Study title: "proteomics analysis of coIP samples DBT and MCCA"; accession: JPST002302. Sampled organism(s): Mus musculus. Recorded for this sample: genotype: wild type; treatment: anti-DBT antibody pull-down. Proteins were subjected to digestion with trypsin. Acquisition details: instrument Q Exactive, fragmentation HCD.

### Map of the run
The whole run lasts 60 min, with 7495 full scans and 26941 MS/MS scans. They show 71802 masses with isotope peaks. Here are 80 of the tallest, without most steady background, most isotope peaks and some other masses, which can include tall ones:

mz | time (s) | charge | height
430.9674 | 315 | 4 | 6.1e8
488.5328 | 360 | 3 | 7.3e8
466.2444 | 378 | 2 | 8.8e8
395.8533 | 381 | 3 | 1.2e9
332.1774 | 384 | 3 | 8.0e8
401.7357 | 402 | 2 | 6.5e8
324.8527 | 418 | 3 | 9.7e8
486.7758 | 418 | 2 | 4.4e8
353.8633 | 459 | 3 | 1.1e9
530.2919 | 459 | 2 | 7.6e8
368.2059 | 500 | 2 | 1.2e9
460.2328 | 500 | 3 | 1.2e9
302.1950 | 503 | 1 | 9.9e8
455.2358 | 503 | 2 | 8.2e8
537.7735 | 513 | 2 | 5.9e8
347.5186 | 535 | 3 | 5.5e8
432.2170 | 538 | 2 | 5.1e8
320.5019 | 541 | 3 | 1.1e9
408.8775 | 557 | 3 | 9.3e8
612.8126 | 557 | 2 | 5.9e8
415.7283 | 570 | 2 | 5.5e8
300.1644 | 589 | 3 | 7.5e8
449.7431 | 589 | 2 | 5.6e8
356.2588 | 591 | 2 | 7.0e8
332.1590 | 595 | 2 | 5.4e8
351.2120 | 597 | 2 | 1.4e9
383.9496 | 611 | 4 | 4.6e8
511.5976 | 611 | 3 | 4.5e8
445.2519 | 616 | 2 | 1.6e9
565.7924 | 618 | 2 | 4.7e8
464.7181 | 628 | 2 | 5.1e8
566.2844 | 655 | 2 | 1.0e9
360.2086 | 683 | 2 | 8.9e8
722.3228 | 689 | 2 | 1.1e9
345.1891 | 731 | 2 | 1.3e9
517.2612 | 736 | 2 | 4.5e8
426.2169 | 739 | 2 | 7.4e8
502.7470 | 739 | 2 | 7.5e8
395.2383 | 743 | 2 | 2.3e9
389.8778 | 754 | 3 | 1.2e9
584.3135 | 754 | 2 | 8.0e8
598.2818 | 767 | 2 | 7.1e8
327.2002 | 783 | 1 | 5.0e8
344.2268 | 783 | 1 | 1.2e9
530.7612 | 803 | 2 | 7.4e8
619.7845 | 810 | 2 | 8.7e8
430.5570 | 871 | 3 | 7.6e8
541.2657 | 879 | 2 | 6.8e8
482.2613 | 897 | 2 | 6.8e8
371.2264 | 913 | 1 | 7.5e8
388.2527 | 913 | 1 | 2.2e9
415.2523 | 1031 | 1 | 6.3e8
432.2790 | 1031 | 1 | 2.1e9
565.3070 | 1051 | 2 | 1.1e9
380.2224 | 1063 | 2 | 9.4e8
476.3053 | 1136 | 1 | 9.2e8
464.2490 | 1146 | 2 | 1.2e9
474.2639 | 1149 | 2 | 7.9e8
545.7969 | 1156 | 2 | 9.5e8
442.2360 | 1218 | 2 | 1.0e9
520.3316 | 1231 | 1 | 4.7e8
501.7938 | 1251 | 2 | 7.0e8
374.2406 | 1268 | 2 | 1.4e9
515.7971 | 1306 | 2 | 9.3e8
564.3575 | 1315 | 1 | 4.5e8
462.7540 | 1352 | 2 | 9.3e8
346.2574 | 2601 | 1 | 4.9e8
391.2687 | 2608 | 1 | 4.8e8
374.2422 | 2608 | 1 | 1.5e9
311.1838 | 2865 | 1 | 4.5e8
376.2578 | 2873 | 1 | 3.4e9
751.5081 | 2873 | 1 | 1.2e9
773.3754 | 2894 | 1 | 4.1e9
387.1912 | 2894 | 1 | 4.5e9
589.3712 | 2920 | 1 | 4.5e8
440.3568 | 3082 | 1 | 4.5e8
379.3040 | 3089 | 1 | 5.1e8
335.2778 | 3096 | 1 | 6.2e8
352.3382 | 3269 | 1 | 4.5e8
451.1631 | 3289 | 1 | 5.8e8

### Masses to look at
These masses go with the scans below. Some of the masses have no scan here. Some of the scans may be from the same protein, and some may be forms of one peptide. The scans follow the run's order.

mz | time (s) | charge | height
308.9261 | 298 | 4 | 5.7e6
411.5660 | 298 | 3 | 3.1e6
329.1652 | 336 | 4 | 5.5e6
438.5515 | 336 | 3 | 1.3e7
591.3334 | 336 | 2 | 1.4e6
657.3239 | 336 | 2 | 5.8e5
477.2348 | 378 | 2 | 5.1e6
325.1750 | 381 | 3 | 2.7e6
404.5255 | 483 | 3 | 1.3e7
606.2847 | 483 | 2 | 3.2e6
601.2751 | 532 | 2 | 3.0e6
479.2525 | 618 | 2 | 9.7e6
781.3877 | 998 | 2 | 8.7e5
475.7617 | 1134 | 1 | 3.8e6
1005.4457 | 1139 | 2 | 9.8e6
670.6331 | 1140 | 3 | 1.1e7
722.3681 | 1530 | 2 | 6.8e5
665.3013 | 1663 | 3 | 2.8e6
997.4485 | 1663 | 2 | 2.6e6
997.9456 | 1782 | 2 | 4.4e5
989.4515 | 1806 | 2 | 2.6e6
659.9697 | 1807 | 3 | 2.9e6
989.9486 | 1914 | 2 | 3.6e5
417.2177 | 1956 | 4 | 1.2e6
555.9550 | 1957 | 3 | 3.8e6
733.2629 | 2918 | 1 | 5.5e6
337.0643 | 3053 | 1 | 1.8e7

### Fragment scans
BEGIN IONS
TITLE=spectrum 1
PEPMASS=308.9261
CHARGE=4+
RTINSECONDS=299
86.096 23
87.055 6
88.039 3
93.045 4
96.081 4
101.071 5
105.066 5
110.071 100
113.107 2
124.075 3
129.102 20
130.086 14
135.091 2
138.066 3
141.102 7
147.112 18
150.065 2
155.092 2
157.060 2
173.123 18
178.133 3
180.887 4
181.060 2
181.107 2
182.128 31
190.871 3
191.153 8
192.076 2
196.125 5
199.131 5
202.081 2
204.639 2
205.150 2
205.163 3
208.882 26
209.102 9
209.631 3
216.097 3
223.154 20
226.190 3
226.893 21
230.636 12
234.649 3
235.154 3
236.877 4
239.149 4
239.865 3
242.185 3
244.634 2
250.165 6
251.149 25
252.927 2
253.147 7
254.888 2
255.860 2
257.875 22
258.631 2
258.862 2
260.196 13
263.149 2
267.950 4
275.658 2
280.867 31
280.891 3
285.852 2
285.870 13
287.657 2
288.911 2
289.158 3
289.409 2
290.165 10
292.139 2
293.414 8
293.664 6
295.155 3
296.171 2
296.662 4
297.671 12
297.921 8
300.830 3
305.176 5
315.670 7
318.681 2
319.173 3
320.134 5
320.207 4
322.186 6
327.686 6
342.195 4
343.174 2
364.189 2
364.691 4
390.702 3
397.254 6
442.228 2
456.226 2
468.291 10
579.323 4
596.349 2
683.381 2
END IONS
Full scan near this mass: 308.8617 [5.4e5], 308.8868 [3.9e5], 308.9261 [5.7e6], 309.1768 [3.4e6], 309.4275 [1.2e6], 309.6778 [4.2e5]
Interpretation: HLK(+57.02)NSQAHLK
Assignment confidence: medium
Fragment assignments:
147.11  y1
260.20  y2
397.25  y3
199.13  y3^2+
468.29  y4
234.65  y4^2+
596.35  y5
683.38  y6
342.20  y6^2+
251.15  b2
275.66  b4^2+
319.17  b5^2+
129.10  y1-18
130.09  y1-17
242.19  y2-18
579.32  y5-17
290.17  y5-17^2+
390.70  y7-17^2+
209.63  b3-18^2+
223.15  a2
322.19  internal-AHL
86.10  imm L/I
87.06  imm N
101.07  imm Q
110.07  imm H

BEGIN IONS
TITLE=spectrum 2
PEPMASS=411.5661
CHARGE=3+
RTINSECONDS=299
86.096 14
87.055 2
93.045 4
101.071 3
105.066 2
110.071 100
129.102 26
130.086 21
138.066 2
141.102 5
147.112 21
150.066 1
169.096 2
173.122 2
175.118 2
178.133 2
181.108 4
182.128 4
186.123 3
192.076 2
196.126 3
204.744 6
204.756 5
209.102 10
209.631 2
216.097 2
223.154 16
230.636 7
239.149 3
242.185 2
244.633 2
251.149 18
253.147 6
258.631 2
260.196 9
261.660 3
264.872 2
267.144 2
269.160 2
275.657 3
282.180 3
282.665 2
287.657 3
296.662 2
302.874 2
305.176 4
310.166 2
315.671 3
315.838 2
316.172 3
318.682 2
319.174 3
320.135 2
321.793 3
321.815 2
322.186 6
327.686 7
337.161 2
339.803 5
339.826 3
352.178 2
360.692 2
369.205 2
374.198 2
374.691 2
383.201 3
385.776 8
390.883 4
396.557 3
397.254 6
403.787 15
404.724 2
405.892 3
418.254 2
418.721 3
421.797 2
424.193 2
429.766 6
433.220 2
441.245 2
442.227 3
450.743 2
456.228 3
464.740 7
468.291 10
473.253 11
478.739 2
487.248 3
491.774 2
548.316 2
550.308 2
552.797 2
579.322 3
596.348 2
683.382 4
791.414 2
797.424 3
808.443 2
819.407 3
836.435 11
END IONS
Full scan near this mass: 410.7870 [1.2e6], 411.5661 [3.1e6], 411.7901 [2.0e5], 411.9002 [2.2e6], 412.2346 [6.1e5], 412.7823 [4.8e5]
Interpretation: HLK(+57.02)NSQAHLK
Assignment confidence: fairly high
Fragment assignments:
147.11  y1
260.20  y2
397.25  y3
468.29  y4
596.35  y5
683.38  y6
797.42  y7
491.77  y8^2+
548.32  y9^2+
251.15  b2
550.31  b4
275.66  b4^2+
319.17  b5^2+
383.20  b6^2+
836.44  b7
418.72  b7^2+
487.25  b8^2+
129.10  y1-18
130.09  y1-17
242.19  y2-18
579.32  y5-17
418.25  b3-18
209.63  b3-18^2+
267.14  b4-17^2+
310.17  b5-18^2+
374.20  b6-18^2+
374.69  b6-17^2+
819.41  b7-17
478.74  b8-17^2+
223.15  a2
808.44  a7
405.89  p-17^3+
181.11  internal-AH-28
209.10  internal-AH
216.10  internal-SQ
322.19  internal-AHL
337.16  internal-QAH
424.19  internal-SQAH
86.10  imm L/I
87.06  imm N
101.07  imm Q
110.07  imm H

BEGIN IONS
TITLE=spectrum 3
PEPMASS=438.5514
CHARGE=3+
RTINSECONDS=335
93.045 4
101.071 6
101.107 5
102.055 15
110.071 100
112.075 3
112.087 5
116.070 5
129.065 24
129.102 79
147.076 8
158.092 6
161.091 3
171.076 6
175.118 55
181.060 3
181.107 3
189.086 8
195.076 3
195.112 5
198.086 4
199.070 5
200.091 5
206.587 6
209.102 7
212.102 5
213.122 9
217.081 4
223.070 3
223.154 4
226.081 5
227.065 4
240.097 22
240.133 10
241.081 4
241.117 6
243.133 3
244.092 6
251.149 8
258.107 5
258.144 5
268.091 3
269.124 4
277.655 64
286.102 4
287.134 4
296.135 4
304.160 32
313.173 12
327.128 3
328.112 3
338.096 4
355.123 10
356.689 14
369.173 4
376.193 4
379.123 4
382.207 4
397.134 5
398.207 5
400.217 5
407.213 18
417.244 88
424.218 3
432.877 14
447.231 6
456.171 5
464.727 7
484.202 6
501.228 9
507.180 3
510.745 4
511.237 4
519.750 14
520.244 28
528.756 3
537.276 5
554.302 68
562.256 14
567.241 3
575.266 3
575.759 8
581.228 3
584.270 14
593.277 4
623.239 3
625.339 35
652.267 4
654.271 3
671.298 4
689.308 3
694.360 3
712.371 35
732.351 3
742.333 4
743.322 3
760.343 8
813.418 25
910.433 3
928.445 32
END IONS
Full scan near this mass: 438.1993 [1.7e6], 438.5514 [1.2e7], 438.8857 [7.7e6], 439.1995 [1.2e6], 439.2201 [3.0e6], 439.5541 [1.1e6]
Interpretation: KEQDTSAHLER
Assignment confidence: high
Fragment assignments:
175.12  y1
304.16  y2
417.24  y3
554.30  y4
277.66  y4^2+
625.34  y5
313.17  y5^2+
712.37  y6
356.69  y6^2+
813.42  y7
407.21  y7^2+
928.45  y8
464.73  y8^2+
528.76  y9^2+
593.28  y10^2+
258.14  b2
501.23  b4
689.31  b6
760.34  b7
158.09  y1-17
287.13  y2-17
400.22  y3-17
537.28  y4-17
694.36  y6-18
398.21  y7-18^2+
910.43  y8-18
519.75  y9-18^2+
520.24  y9-17^2+
240.13  b2-18
241.12  b2-17
369.17  b3-17
484.20  b4-17
584.27  b5-18
671.30  b6-18
742.33  b7-18
743.32  b7-17
101.11  a1
732.35  a7
432.88  p-17^3+
161.09  internal-TS-28
171.08  internal-TS-18
181.11  internal-AH-28
189.09  internal-TS
199.07  internal-DT-18
209.10  internal-AH
217.08  internal-DT
223.15  internal-HL-28
240.10  internal-EQ-18
243.13  internal-LE
244.09  internal-QD
251.15  internal-HL
258.11  internal-EQ
296.14  internal-SAH
101.07  imm Q
102.06  imm E
110.07  imm H
112.09  imm R-17

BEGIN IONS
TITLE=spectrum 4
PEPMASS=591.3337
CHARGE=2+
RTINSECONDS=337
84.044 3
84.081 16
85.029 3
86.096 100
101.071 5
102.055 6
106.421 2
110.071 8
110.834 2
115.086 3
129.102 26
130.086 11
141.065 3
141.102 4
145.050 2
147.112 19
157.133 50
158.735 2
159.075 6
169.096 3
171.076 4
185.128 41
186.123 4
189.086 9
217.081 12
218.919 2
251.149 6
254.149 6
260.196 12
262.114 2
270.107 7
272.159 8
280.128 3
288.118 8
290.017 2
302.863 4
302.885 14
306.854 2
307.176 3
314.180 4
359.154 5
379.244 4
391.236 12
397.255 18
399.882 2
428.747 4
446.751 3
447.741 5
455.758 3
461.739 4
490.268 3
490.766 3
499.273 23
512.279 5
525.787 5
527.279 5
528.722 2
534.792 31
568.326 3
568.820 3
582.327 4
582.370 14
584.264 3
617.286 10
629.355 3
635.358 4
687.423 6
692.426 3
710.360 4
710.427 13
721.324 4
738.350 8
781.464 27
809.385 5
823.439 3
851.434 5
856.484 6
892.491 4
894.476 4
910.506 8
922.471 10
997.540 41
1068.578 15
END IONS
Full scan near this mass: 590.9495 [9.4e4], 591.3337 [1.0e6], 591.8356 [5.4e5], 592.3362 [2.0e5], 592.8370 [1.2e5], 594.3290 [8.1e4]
Interpretation: IASEAQK(+57.02)HLK
Assignment confidence: medium
Fragment assignments:
147.11  y1
260.20  y2
397.26  y3
582.37  y4
710.43  y5
781.46  y6
391.24  y6^2+
910.51  y7
455.76  y7^2+
997.54  y8
499.27  y8^2+
1068.58  y9
534.79  y9^2+
185.13  b2
272.16  b3
922.47  b8
461.74  b8^2+
129.10  y1-18
130.09  y1-17
379.24  y3-18
892.49  y7-18
446.75  y7-18^2+
490.27  y8-18^2+
525.79  y9-18^2+
254.15  b3-18
157.13  a2
894.48  a8
582.33  p-18^2+
141.07  internal-AS-18
159.08  internal-AS
189.09  internal-SE-28
217.08  internal-SE
251.15  internal-HL
270.11  internal-ASE-18
288.12  internal-ASE
314.18  internal-QK(+57.02)
359.15  internal-ASEA
84.04  imm E-18
84.08  imm K-17
86.10  imm L/I
101.07  imm Q
102.06  imm E
110.07  imm H
490.77  y8-18^2+ isotope

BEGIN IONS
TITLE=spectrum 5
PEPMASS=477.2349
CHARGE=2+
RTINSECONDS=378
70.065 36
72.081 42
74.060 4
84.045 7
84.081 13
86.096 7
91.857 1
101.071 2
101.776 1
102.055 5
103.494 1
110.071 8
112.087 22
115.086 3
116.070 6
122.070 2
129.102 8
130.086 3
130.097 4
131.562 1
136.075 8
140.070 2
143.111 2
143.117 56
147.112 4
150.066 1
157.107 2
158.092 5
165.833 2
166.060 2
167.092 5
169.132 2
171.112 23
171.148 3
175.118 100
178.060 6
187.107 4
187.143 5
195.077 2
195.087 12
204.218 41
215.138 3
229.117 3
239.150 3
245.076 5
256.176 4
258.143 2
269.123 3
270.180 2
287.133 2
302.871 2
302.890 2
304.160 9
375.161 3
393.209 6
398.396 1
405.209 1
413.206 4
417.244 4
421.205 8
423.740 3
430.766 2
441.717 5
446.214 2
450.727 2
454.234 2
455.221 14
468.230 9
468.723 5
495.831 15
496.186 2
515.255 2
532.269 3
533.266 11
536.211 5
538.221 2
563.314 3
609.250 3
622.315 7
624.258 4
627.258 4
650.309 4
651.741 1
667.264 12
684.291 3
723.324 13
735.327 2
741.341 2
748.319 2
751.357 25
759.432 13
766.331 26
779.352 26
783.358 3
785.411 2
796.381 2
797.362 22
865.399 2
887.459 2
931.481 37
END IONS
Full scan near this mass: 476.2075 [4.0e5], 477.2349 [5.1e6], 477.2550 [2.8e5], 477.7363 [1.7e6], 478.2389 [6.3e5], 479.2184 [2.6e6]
Interpretation: AVVEQTER + a sodium ion in place of a proton (+21.982 Da) (site open)
Assignment confidence: fairly high
Fragment assignments:
175.12  y1
304.16  y2
405.21  y3
533.27  y4
684.29  y5
783.36  y6
441.72  y7^2+
171.11  b2
270.18  b3
421.21  b4
650.31  b6
779.35  b7
157.11  y1-18
158.09  y1-17
287.13  y2-17
515.26  y4-18
667.26  y5-17
766.33  y6-17
865.40  y7-17
143.12  a2
393.21  a4
622.32  a6
751.36  a7
468.23  p-18^2+
468.72  p-17^2+
72.08  imm V
74.06  imm T
84.05  imm E-18
101.07  imm Q
102.06  imm E
112.09  imm R-17

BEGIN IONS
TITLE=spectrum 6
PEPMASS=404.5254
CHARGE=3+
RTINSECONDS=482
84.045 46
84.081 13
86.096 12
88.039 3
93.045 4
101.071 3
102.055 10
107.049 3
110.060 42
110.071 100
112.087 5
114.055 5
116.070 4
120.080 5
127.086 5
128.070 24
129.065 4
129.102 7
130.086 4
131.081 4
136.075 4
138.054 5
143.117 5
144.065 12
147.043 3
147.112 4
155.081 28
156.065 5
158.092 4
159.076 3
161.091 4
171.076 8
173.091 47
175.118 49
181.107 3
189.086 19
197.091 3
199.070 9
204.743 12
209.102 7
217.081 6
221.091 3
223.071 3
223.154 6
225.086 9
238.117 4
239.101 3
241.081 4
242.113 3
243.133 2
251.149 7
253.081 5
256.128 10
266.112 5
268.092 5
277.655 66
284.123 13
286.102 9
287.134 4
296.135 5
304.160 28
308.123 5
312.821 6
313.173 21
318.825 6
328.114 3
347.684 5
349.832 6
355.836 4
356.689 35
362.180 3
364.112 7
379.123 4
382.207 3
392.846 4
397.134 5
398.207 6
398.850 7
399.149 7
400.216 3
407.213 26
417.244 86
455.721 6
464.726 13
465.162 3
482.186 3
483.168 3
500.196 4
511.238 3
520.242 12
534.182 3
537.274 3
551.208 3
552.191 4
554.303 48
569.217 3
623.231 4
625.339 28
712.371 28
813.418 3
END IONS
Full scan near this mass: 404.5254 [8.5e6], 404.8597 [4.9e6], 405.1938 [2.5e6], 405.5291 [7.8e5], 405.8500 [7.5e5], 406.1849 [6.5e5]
Relative to scan 3, this peptide measures about 102.08 Da lighter. Shared peaks include scan 3's y4^2+, y5, y5^2+, y6, y6^2+, y7, y7^2+ and y8^2+. Shifted by that mass: that scan's b2 to 156.07 (b1 here), b4 to 399.15 (b3 here).
Interpretation: (+26.02)-EQDTSAHLER
Assignment confidence: fairly high
Fragment assignments:
175.12  y1
304.16  y2
417.24  y3
554.30  y4
277.66  y4^2+
625.34  y5
313.17  y5^2+
712.37  y6
356.69  y6^2+
813.42  y7
407.21  y7^2+
464.73  y8^2+
156.07  b1
284.12  b2
399.15  b3
500.20  b4
158.09  y1-17
287.13  y2-17
400.22  y3-17
537.27  y4-17
347.68  y6-18^2+
398.21  y7-18^2+
455.72  y8-18^2+
520.24  y9-17^2+
266.11  b2-18
482.19  b4-18
483.17  b4-17
569.22  b5-18
128.07  a1
256.13  a2
398.85  p-17^3+
131.08  internal-SA-28
159.08  internal-SA
161.09  internal-TS-28
171.08  internal-TS-18
181.11  internal-AH-28
189.09  internal-TS
199.07  internal-DT-18
209.10  internal-AH
217.08  internal-DT
223.15  internal-HL-28
243.13  internal-LE
251.15  internal-HL
296.14  internal-SAH
84.05  imm E-18
86.10  imm L/I
88.04  imm D
101.07  imm Q
102.06  imm E
110.07  imm H
112.09  imm R-17

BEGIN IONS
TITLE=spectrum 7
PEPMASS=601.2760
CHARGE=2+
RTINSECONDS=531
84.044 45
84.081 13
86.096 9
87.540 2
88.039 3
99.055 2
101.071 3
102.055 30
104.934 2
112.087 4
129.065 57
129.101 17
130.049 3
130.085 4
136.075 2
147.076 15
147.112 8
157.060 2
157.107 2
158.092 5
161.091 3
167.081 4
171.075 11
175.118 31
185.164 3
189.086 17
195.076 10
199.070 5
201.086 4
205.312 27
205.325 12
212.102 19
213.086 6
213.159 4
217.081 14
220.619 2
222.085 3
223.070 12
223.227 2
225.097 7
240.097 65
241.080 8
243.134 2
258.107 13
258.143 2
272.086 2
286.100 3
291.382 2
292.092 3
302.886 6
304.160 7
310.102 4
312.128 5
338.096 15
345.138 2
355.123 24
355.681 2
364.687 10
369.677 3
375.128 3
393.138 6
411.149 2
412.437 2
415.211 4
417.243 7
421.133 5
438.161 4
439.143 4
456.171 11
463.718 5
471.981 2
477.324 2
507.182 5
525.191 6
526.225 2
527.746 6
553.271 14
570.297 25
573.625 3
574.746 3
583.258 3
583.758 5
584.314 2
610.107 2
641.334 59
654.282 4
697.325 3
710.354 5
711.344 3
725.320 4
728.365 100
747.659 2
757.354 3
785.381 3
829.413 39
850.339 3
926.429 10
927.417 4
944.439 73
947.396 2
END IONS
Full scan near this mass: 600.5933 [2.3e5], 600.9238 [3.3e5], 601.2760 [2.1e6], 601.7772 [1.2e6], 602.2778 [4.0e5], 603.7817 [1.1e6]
Relative to scan 6, the neutral mass is about 10.02 Da lighter. Shared peaks include that scan's y1, y2 and y3.
Interpretation: EQDTSAH(+15.99)LER
Assignment confidence: fairly high
Fragment assignments:
175.12  y1
304.16  y2
417.24  y3
570.30  y4
641.33  y5
728.37  y6
364.69  y6^2+
829.41  y7
415.21  y7^2+
944.44  y8
258.11  b2
157.11  y1-18
158.09  y1-17
553.27  y4-17
710.35  y6-18
711.34  y6-17
355.68  y6-18^2+
926.43  y8-18
927.42  y8-17
463.72  y8-18^2+
527.75  y9-18^2+
240.10  b2-18
241.08  b2-17
355.12  b3-18
456.17  b4-18
102.06  a1
345.14  a3
161.09  internal-TS-28
171.08  internal-TS-18
189.09  internal-TS
199.07  internal-DT-18
217.08  internal-DT
225.10  internal-AH(+15.99)
243.13  internal-LE
312.13  internal-SAH(+15.99)
84.04  imm E-18
86.10  imm L/I
88.04  imm D
101.07  imm Q
112.09  imm R-17

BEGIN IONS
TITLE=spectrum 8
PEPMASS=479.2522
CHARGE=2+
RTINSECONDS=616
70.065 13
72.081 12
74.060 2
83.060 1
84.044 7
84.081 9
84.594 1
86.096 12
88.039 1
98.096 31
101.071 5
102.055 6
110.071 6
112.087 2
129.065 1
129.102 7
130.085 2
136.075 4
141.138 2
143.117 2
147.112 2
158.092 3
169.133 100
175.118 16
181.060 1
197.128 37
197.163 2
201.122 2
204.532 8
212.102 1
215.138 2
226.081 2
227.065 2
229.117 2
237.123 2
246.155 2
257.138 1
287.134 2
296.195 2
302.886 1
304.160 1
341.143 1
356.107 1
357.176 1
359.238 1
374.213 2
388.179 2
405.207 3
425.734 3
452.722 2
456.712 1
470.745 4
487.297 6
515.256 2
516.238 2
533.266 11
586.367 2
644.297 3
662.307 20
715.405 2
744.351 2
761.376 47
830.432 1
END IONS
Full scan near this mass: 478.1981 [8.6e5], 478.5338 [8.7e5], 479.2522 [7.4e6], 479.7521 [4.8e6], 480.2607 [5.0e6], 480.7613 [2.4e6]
Relative to scan 5, the neutral mass is about 4.03 Da heavier. Shared peaks include scan 5's y1, y2, y3 and y4.
Interpretation: (+26.02)-AVVEQTER
Assignment confidence: fairly high
Fragment assignments:
175.12  y1
304.16  y2
405.21  y3
533.27  y4
662.31  y5
761.38  y6
197.13  b2
296.20  b3
158.09  y1-17
287.13  y2-17
388.18  y3-17
515.26  y4-18
516.24  y4-17
644.30  y5-18
744.35  y6-17
70.07  a1
169.13  a2
201.12  internal-VE-28
229.12  internal-VE
357.18  internal-VEQ
72.08  imm V
74.06  imm T
84.04  imm E-18
101.07  imm Q
102.06  imm E
112.09  imm R-17

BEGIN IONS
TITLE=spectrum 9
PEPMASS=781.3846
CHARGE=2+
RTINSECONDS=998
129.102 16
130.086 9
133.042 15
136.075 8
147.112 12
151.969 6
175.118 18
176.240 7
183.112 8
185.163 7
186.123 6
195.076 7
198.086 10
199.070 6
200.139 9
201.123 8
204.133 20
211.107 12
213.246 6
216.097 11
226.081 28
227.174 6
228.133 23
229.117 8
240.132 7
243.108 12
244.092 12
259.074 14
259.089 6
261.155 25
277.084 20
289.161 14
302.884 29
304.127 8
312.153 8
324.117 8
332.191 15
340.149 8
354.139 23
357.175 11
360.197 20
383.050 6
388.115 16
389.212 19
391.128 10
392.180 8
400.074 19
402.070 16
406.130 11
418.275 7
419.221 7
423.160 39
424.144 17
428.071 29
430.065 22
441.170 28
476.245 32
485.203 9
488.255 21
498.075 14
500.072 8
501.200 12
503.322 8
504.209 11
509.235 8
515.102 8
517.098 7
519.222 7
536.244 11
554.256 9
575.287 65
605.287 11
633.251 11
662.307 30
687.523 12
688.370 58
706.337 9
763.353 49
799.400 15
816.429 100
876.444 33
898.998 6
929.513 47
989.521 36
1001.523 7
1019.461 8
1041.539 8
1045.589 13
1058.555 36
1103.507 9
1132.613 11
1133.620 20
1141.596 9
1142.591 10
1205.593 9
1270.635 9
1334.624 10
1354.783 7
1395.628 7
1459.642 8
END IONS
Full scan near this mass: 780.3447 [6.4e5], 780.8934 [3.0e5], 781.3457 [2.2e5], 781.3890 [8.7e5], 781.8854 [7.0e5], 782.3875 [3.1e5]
Interpretation: LNEM(+15.99)EIQLSQANR
Assignment confidence: high
Fragment assignments:
175.12  y1
289.16  y2
360.20  y3
488.26  y4
575.29  y5
688.37  y6
816.43  y7
929.51  y8
1058.56  y9
1205.59  y10
1334.62  y11
228.13  b2
357.18  b3
504.21  b4
633.25  b5
799.40  y7-17
1141.60  y10-64
1270.64  y11-64
211.11  b2-17
340.15  b3-17
200.14  a2
391.13  internal-NEM(+15.99)
1142.59  y10-64 isotope

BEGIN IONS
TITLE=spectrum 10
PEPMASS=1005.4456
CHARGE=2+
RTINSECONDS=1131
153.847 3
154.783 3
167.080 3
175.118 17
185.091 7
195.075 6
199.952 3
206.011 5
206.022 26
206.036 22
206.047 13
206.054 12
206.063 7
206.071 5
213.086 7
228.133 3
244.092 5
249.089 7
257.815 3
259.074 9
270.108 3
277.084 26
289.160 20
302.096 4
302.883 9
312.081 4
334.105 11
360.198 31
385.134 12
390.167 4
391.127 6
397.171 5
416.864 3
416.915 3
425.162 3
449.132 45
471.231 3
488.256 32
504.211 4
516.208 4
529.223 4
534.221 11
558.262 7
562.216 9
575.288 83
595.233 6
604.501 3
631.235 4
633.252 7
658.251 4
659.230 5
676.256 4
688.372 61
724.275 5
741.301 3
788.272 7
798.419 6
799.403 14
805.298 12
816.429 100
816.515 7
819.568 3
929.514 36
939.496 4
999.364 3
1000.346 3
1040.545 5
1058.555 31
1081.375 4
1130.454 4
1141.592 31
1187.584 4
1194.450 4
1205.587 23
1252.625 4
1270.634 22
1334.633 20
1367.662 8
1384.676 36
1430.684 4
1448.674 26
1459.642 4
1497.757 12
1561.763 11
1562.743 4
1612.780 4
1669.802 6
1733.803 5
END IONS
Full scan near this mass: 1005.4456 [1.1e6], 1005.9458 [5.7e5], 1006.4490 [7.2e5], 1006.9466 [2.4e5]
Compared with scan 9, the neutral mass is about 448.12 Da heavier. Recurring here: scan 9's y4, y5, y6, y7, y8, y9, y10 and y11. Moved by the same mass: scan 9's b2 to 676.26 (b6 here), b3 to 805.30 (b7 here), b5 to 1081.38 (b9 here).
Interpretation: M(+15.99)EGDLNEM(+15.99)EIQLSQANR
Assignment confidence: high
Fragment assignments:
175.12  y1
289.16  y2
360.20  y3
488.26  y4
575.29  y5
688.37  y6
816.43  y7
929.51  y8
1058.56  y9
1205.59  y10
1334.63  y11
1448.67  y12
1561.76  y13
1733.80  y15
277.08  b2
334.11  b3
449.13  b4
562.22  b5
676.26  b6
805.30  b7
1081.38  b9
1194.45  b10
471.23  y4-17
558.26  y5-17
798.42  y7-18
799.40  y7-17
1040.55  y9-18
1141.59  y10-64
1187.58  y10-18
1270.63  y11-64
1384.68  y12-64
1497.76  y13-64
1612.78  y14-64
1669.80  y15-64
213.09  b2-64
259.07  b2-18
270.11  b3-64
385.13  b4-64
658.25  b6-18
659.23  b6-17
741.30  b7-64
788.27  b7-17
249.09  a2
534.22  a5
228.13  internal-LN
244.09  internal-NE
302.10  internal-EGD
390.17  internal-M(+15.99)EI
391.13  internal-NEM(+15.99)
504.21  internal-LNEM(+15.99)

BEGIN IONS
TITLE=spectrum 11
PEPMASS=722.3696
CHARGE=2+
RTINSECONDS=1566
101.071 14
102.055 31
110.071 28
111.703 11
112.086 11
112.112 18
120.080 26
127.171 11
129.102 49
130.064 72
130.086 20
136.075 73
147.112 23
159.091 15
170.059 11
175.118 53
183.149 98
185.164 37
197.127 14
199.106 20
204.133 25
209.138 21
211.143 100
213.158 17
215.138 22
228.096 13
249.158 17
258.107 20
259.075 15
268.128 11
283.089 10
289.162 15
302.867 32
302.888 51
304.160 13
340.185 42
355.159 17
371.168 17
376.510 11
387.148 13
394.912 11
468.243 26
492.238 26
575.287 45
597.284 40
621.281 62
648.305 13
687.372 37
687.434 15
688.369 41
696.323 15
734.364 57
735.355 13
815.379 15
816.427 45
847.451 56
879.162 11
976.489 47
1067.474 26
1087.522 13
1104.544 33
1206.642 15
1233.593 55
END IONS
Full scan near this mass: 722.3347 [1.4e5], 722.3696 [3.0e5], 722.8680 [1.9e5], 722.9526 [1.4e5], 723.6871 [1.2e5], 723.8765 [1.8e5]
Interpretation: (+26.02)-LAEQELIETSER
Assignment confidence: fairly high
Fragment assignments:
175.12  y1
304.16  y2
492.24  y4
621.28  y5
734.36  y6
847.45  y7
976.49  y8
1104.54  y9
1233.59  y10
211.14  b2
340.19  b3
468.24  b4
597.28  b5
1087.52  y9-17
112.11  a1
183.15  a2
258.11  internal-EQ
387.15  internal-EQE
101.07  imm Q
102.06  imm E
112.09  imm R-17

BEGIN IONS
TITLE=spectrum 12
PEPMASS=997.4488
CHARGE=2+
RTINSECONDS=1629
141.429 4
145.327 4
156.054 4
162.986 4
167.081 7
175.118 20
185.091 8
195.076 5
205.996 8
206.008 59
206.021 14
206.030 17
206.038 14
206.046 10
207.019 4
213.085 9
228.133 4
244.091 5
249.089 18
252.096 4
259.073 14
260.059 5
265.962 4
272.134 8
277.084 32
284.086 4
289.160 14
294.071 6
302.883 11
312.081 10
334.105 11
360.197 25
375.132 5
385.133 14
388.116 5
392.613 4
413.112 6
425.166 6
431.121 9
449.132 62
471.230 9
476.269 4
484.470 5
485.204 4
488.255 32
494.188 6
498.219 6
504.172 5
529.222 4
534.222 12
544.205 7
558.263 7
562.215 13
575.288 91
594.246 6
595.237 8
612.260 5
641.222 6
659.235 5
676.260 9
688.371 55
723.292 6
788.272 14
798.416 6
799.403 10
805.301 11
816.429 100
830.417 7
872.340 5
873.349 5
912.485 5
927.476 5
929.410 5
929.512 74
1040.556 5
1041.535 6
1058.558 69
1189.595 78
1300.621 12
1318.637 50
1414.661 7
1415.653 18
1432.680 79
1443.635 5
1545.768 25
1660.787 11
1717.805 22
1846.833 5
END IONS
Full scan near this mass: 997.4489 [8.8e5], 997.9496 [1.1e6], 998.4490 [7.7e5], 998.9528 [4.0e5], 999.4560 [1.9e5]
Relative to scan 10, the neutral mass is about 15.99 Da lighter. Shared peaks include scan 10's y2, y3, y4, y5, y6, y7, y8 and y9. Moved by the same mass: that scan's y10 to 1189.60, y11 to 1318.64, y12 to 1432.68, y13 to 1545.77, y15 to 1717.81.
Interpretation: M(+15.99)EGDLNEMEIQLSQANR
Assignment confidence: high
Fragment assignments:
175.12  y1
289.16  y2
360.20  y3
488.26  y4
575.29  y5
688.37  y6
816.43  y7
929.51  y8
1058.56  y9
1189.60  y10
1318.64  y11
1432.68  y12
1545.77  y13
1660.79  y14
1717.81  y15
277.08  b2
334.11  b3
449.13  b4
562.22  b5
676.26  b6
805.30  b7
272.13  y2-17
471.23  y4-17
558.26  y5-17
798.42  y7-18
799.40  y7-17
912.49  y8-17
1041.54  y9-17
1300.62  y11-18
1414.66  y12-18
1415.65  y12-17
213.09  b2-64
259.07  b2-18
385.13  b4-64
431.12  b4-18
498.22  b5-64
544.21  b5-18
612.26  b6-64
659.24  b6-17
788.27  b7-17
872.34  b8-64
249.09  a2
534.22  a5
228.13  internal-LN
244.09  internal-NE
375.13  internal-NEM
504.17  internal-NEME
873.35  b8-64 isotope

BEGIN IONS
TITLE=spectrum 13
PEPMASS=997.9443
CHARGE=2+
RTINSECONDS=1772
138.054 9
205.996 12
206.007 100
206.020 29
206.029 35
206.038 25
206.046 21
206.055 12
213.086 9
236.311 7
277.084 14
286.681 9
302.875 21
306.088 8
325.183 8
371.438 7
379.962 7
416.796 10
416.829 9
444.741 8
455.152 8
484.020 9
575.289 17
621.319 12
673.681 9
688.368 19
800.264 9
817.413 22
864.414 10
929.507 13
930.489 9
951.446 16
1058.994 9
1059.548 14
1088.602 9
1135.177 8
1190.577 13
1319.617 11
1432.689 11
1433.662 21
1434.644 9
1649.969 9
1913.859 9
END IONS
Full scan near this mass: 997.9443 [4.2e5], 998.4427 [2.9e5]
Relative to scan 12, this peptide measures about 0.99 Da heavier. Recurring here: that scan's b2, y5 and y6. Moved by the same mass: scan 12's y7 to 817.41, y8 to 930.49, y9 to 1059.55, y10 to 1190.58, y11 to 1319.62.
Interpretation: M(+15.99)EGDLNEMEIQ(+0.98)LSQANR
Assignment confidence: high
Fragment assignments:
575.29  y5
688.37  y6
817.41  y7
930.49  y8
1059.55  y9
1190.58  y10
1319.62  y11
1433.66  y12
277.08  b2
213.09  b2-64

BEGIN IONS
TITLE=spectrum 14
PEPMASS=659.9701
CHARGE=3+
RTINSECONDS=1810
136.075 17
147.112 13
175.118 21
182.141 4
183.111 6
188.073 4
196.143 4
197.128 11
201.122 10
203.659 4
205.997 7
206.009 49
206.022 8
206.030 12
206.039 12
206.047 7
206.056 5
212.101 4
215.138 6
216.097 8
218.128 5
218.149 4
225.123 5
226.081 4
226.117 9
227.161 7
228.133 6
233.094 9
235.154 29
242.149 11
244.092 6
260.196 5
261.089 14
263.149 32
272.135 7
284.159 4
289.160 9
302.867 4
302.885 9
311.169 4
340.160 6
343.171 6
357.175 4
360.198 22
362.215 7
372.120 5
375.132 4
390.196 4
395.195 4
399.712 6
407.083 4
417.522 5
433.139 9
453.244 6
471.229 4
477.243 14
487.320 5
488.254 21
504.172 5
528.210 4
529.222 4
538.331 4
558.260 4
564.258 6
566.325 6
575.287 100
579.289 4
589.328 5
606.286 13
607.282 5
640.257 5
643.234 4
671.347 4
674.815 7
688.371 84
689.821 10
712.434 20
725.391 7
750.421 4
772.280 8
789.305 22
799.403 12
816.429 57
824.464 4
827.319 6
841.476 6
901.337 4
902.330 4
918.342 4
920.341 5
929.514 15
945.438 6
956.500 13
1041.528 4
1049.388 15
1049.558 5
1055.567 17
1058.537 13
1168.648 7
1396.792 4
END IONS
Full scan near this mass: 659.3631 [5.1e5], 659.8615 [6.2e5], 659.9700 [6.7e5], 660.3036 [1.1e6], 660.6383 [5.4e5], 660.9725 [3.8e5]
Compared with scan 12, this peptide measures about 15.99 Da lighter. Shared peaks include scan 12's y1, y2, y3, y4, y5, y6, y7 and y8. Moved by the same mass: that scan's b2 to 261.09, b4 to 433.14, b7 to 789.31.
Interpretation: MEGDLNEMEIQLSQANR
Assignment confidence: high
Fragment assignments:
175.12  y1
289.16  y2
360.20  y3
488.25  y4
575.29  y5
688.37  y6
816.43  y7
929.51  y8
261.09  b2
433.14  b4
789.31  b7
920.34  b8
1049.39  b9
272.14  y2-17
343.17  y3-17
471.23  y4-17
558.26  y5-17
671.35  y6-17
799.40  y7-17
399.71  y7-18^2+
1041.53  y9-17
528.21  b5-18
643.23  b6-17
772.28  b7-17
902.33  b8-18
233.09  a2
183.11  internal-LS-18
201.12  internal-LS
216.10  internal-SQ
226.08  internal-NE-18
228.13  internal-LN
242.15  internal-IQ
244.09  internal-NE
357.18  internal-LNE
375.13  internal-NEM
504.17  internal-NEME

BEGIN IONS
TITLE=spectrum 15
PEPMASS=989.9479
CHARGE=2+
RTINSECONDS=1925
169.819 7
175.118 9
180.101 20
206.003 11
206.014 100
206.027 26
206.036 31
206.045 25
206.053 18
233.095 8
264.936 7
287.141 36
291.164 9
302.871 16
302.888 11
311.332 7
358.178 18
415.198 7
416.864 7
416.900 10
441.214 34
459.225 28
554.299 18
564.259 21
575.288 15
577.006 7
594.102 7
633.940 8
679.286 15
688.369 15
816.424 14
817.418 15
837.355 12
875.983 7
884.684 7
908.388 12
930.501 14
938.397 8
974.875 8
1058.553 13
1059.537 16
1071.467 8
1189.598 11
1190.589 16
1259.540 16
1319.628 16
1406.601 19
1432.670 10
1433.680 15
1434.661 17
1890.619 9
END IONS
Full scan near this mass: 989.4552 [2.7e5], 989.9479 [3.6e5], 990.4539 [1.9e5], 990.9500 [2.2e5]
Against scan 14, this peptide measures about 0.99 Da heavier. The peaks in common include scan 14's y1, y5 and y6. Moved by the same mass: that scan's y7 to 817.42, y8 to 930.50.
Interpretation: MEGDLNEMEIQ(+0.98)LSQANR
Assignment confidence: high
Fragment assignments:
175.12  y1
575.29  y5
688.37  y6
817.42  y7
930.50  y8
1059.54  y9
1190.59  y10
1319.63  y11
1433.68  y12
233.10  a2

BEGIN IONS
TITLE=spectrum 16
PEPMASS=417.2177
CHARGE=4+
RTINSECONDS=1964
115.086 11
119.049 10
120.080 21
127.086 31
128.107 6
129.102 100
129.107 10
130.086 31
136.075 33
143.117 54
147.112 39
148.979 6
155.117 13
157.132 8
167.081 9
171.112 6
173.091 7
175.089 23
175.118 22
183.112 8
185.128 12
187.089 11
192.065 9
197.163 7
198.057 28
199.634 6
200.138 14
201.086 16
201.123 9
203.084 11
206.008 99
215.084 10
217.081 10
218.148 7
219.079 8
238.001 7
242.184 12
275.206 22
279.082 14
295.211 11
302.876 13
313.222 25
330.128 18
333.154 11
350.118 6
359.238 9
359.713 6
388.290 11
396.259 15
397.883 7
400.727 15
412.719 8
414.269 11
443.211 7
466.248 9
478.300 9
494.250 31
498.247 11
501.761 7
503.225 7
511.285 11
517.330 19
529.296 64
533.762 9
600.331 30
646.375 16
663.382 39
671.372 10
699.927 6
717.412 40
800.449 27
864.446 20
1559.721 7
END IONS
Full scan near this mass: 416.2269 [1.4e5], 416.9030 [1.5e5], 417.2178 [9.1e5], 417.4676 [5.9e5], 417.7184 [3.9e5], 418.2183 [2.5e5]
Interpretation: KAITDAAMM(+15.99)AEELKK
Assignment confidence: fairly high
Fragment assignments:
147.11  y1
275.21  y2
388.29  y3
517.33  y4
646.38  y5
717.41  y6
864.45  y7
498.25  y8^2+
533.76  y9^2+
200.14  b2
313.22  b3
414.27  b4
529.30  b5
600.33  b6
671.37  b7
129.10  y1-18
130.09  y1-17
800.45  y7-64
466.25  y8-64^2+
183.11  b2-17
295.21  b3-18
396.26  b4-18
511.29  b5-18
412.72  p-18^4+
330.13  internal-AEE
350.12  internal-AMM(+15.99)
443.21  internal-AEEL

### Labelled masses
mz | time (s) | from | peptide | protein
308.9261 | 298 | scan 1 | HLK(+57.02)NSQAHLK (uncertain) | Myh6, if the peptide is right
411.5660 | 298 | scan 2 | HLK(+57.02)NSQAHLK | Myh6
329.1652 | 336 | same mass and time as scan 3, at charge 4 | KEQDTSAHLER | Myh6 (or a close relative)
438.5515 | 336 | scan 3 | KEQDTSAHLER | Myh6 (or a close relative)
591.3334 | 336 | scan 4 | IASEAQK(+57.02)HLK (uncertain) | Myh6, if the peptide is right
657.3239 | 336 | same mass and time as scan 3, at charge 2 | KEQDTSAHLER | Myh6 (or a close relative)
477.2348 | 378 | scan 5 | AVVEQTER and a sodium ion in place of a proton (+21.982 Da), position not fixed by the fragments | Myh6 (or a close relative)
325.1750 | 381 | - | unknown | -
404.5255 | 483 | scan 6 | (+26.02)-EQDTSAHLER | Myh6 (or a close relative)
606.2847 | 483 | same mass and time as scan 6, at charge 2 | (+26.02)-EQDTSAHLER | Myh6 (or a close relative)
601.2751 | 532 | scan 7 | EQDTSAH(+15.99)LER | Myh6 (or a close relative)
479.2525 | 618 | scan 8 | (+26.02)-AVVEQTER | Myh6 (or a close relative)
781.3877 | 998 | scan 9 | LNEM(+15.99)EIQLSQANR | Myh6
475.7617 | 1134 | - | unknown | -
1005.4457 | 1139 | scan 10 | M(+15.99)EGDLNEM(+15.99)EIQLSQANR | Myh6
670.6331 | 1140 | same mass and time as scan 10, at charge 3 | M(+15.99)EGDLNEM(+15.99)EIQLSQANR | Myh6
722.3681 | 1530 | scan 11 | (+26.02)-LAEQELIETSER | Myh6 (or a close relative)
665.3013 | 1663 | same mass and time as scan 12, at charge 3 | M(+15.99)EGDLNEMEIQLSQANR | Myh6
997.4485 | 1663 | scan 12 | M(+15.99)EGDLNEMEIQLSQANR | Myh6
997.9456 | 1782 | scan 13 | M(+15.99)EGDLNEMEIQ(+0.98)LSQANR | Myh6
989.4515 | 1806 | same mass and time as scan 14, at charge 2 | MEGDLNEMEIQLSQANR | Myh6
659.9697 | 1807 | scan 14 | MEGDLNEMEIQLSQANR | Myh6
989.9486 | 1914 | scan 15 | MEGDLNEMEIQ(+0.98)LSQANR | Myh6
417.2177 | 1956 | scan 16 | KAITDAAMM(+15.99)AEELKK | Myh6 (or a close relative)
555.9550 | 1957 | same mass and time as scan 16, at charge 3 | KAITDAAMM(+15.99)AEELKK | Myh6 (or a close relative)
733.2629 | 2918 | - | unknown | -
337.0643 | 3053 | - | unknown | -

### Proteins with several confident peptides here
- Scans 2, 3, 5, 6, 7, 8, 9, 10, 11, 12, 13, 14, 15 and 16: 8 peptides of Myosin-6 (Myh6, Q02566). These scans cover residues 1620-1636, 1644-1653, 1692-1699, 1703-1714 and 1759-1783 of its 1938 residues. 5 of the peptides could also come from a close relative. Scans 1 and 4 may belong here too.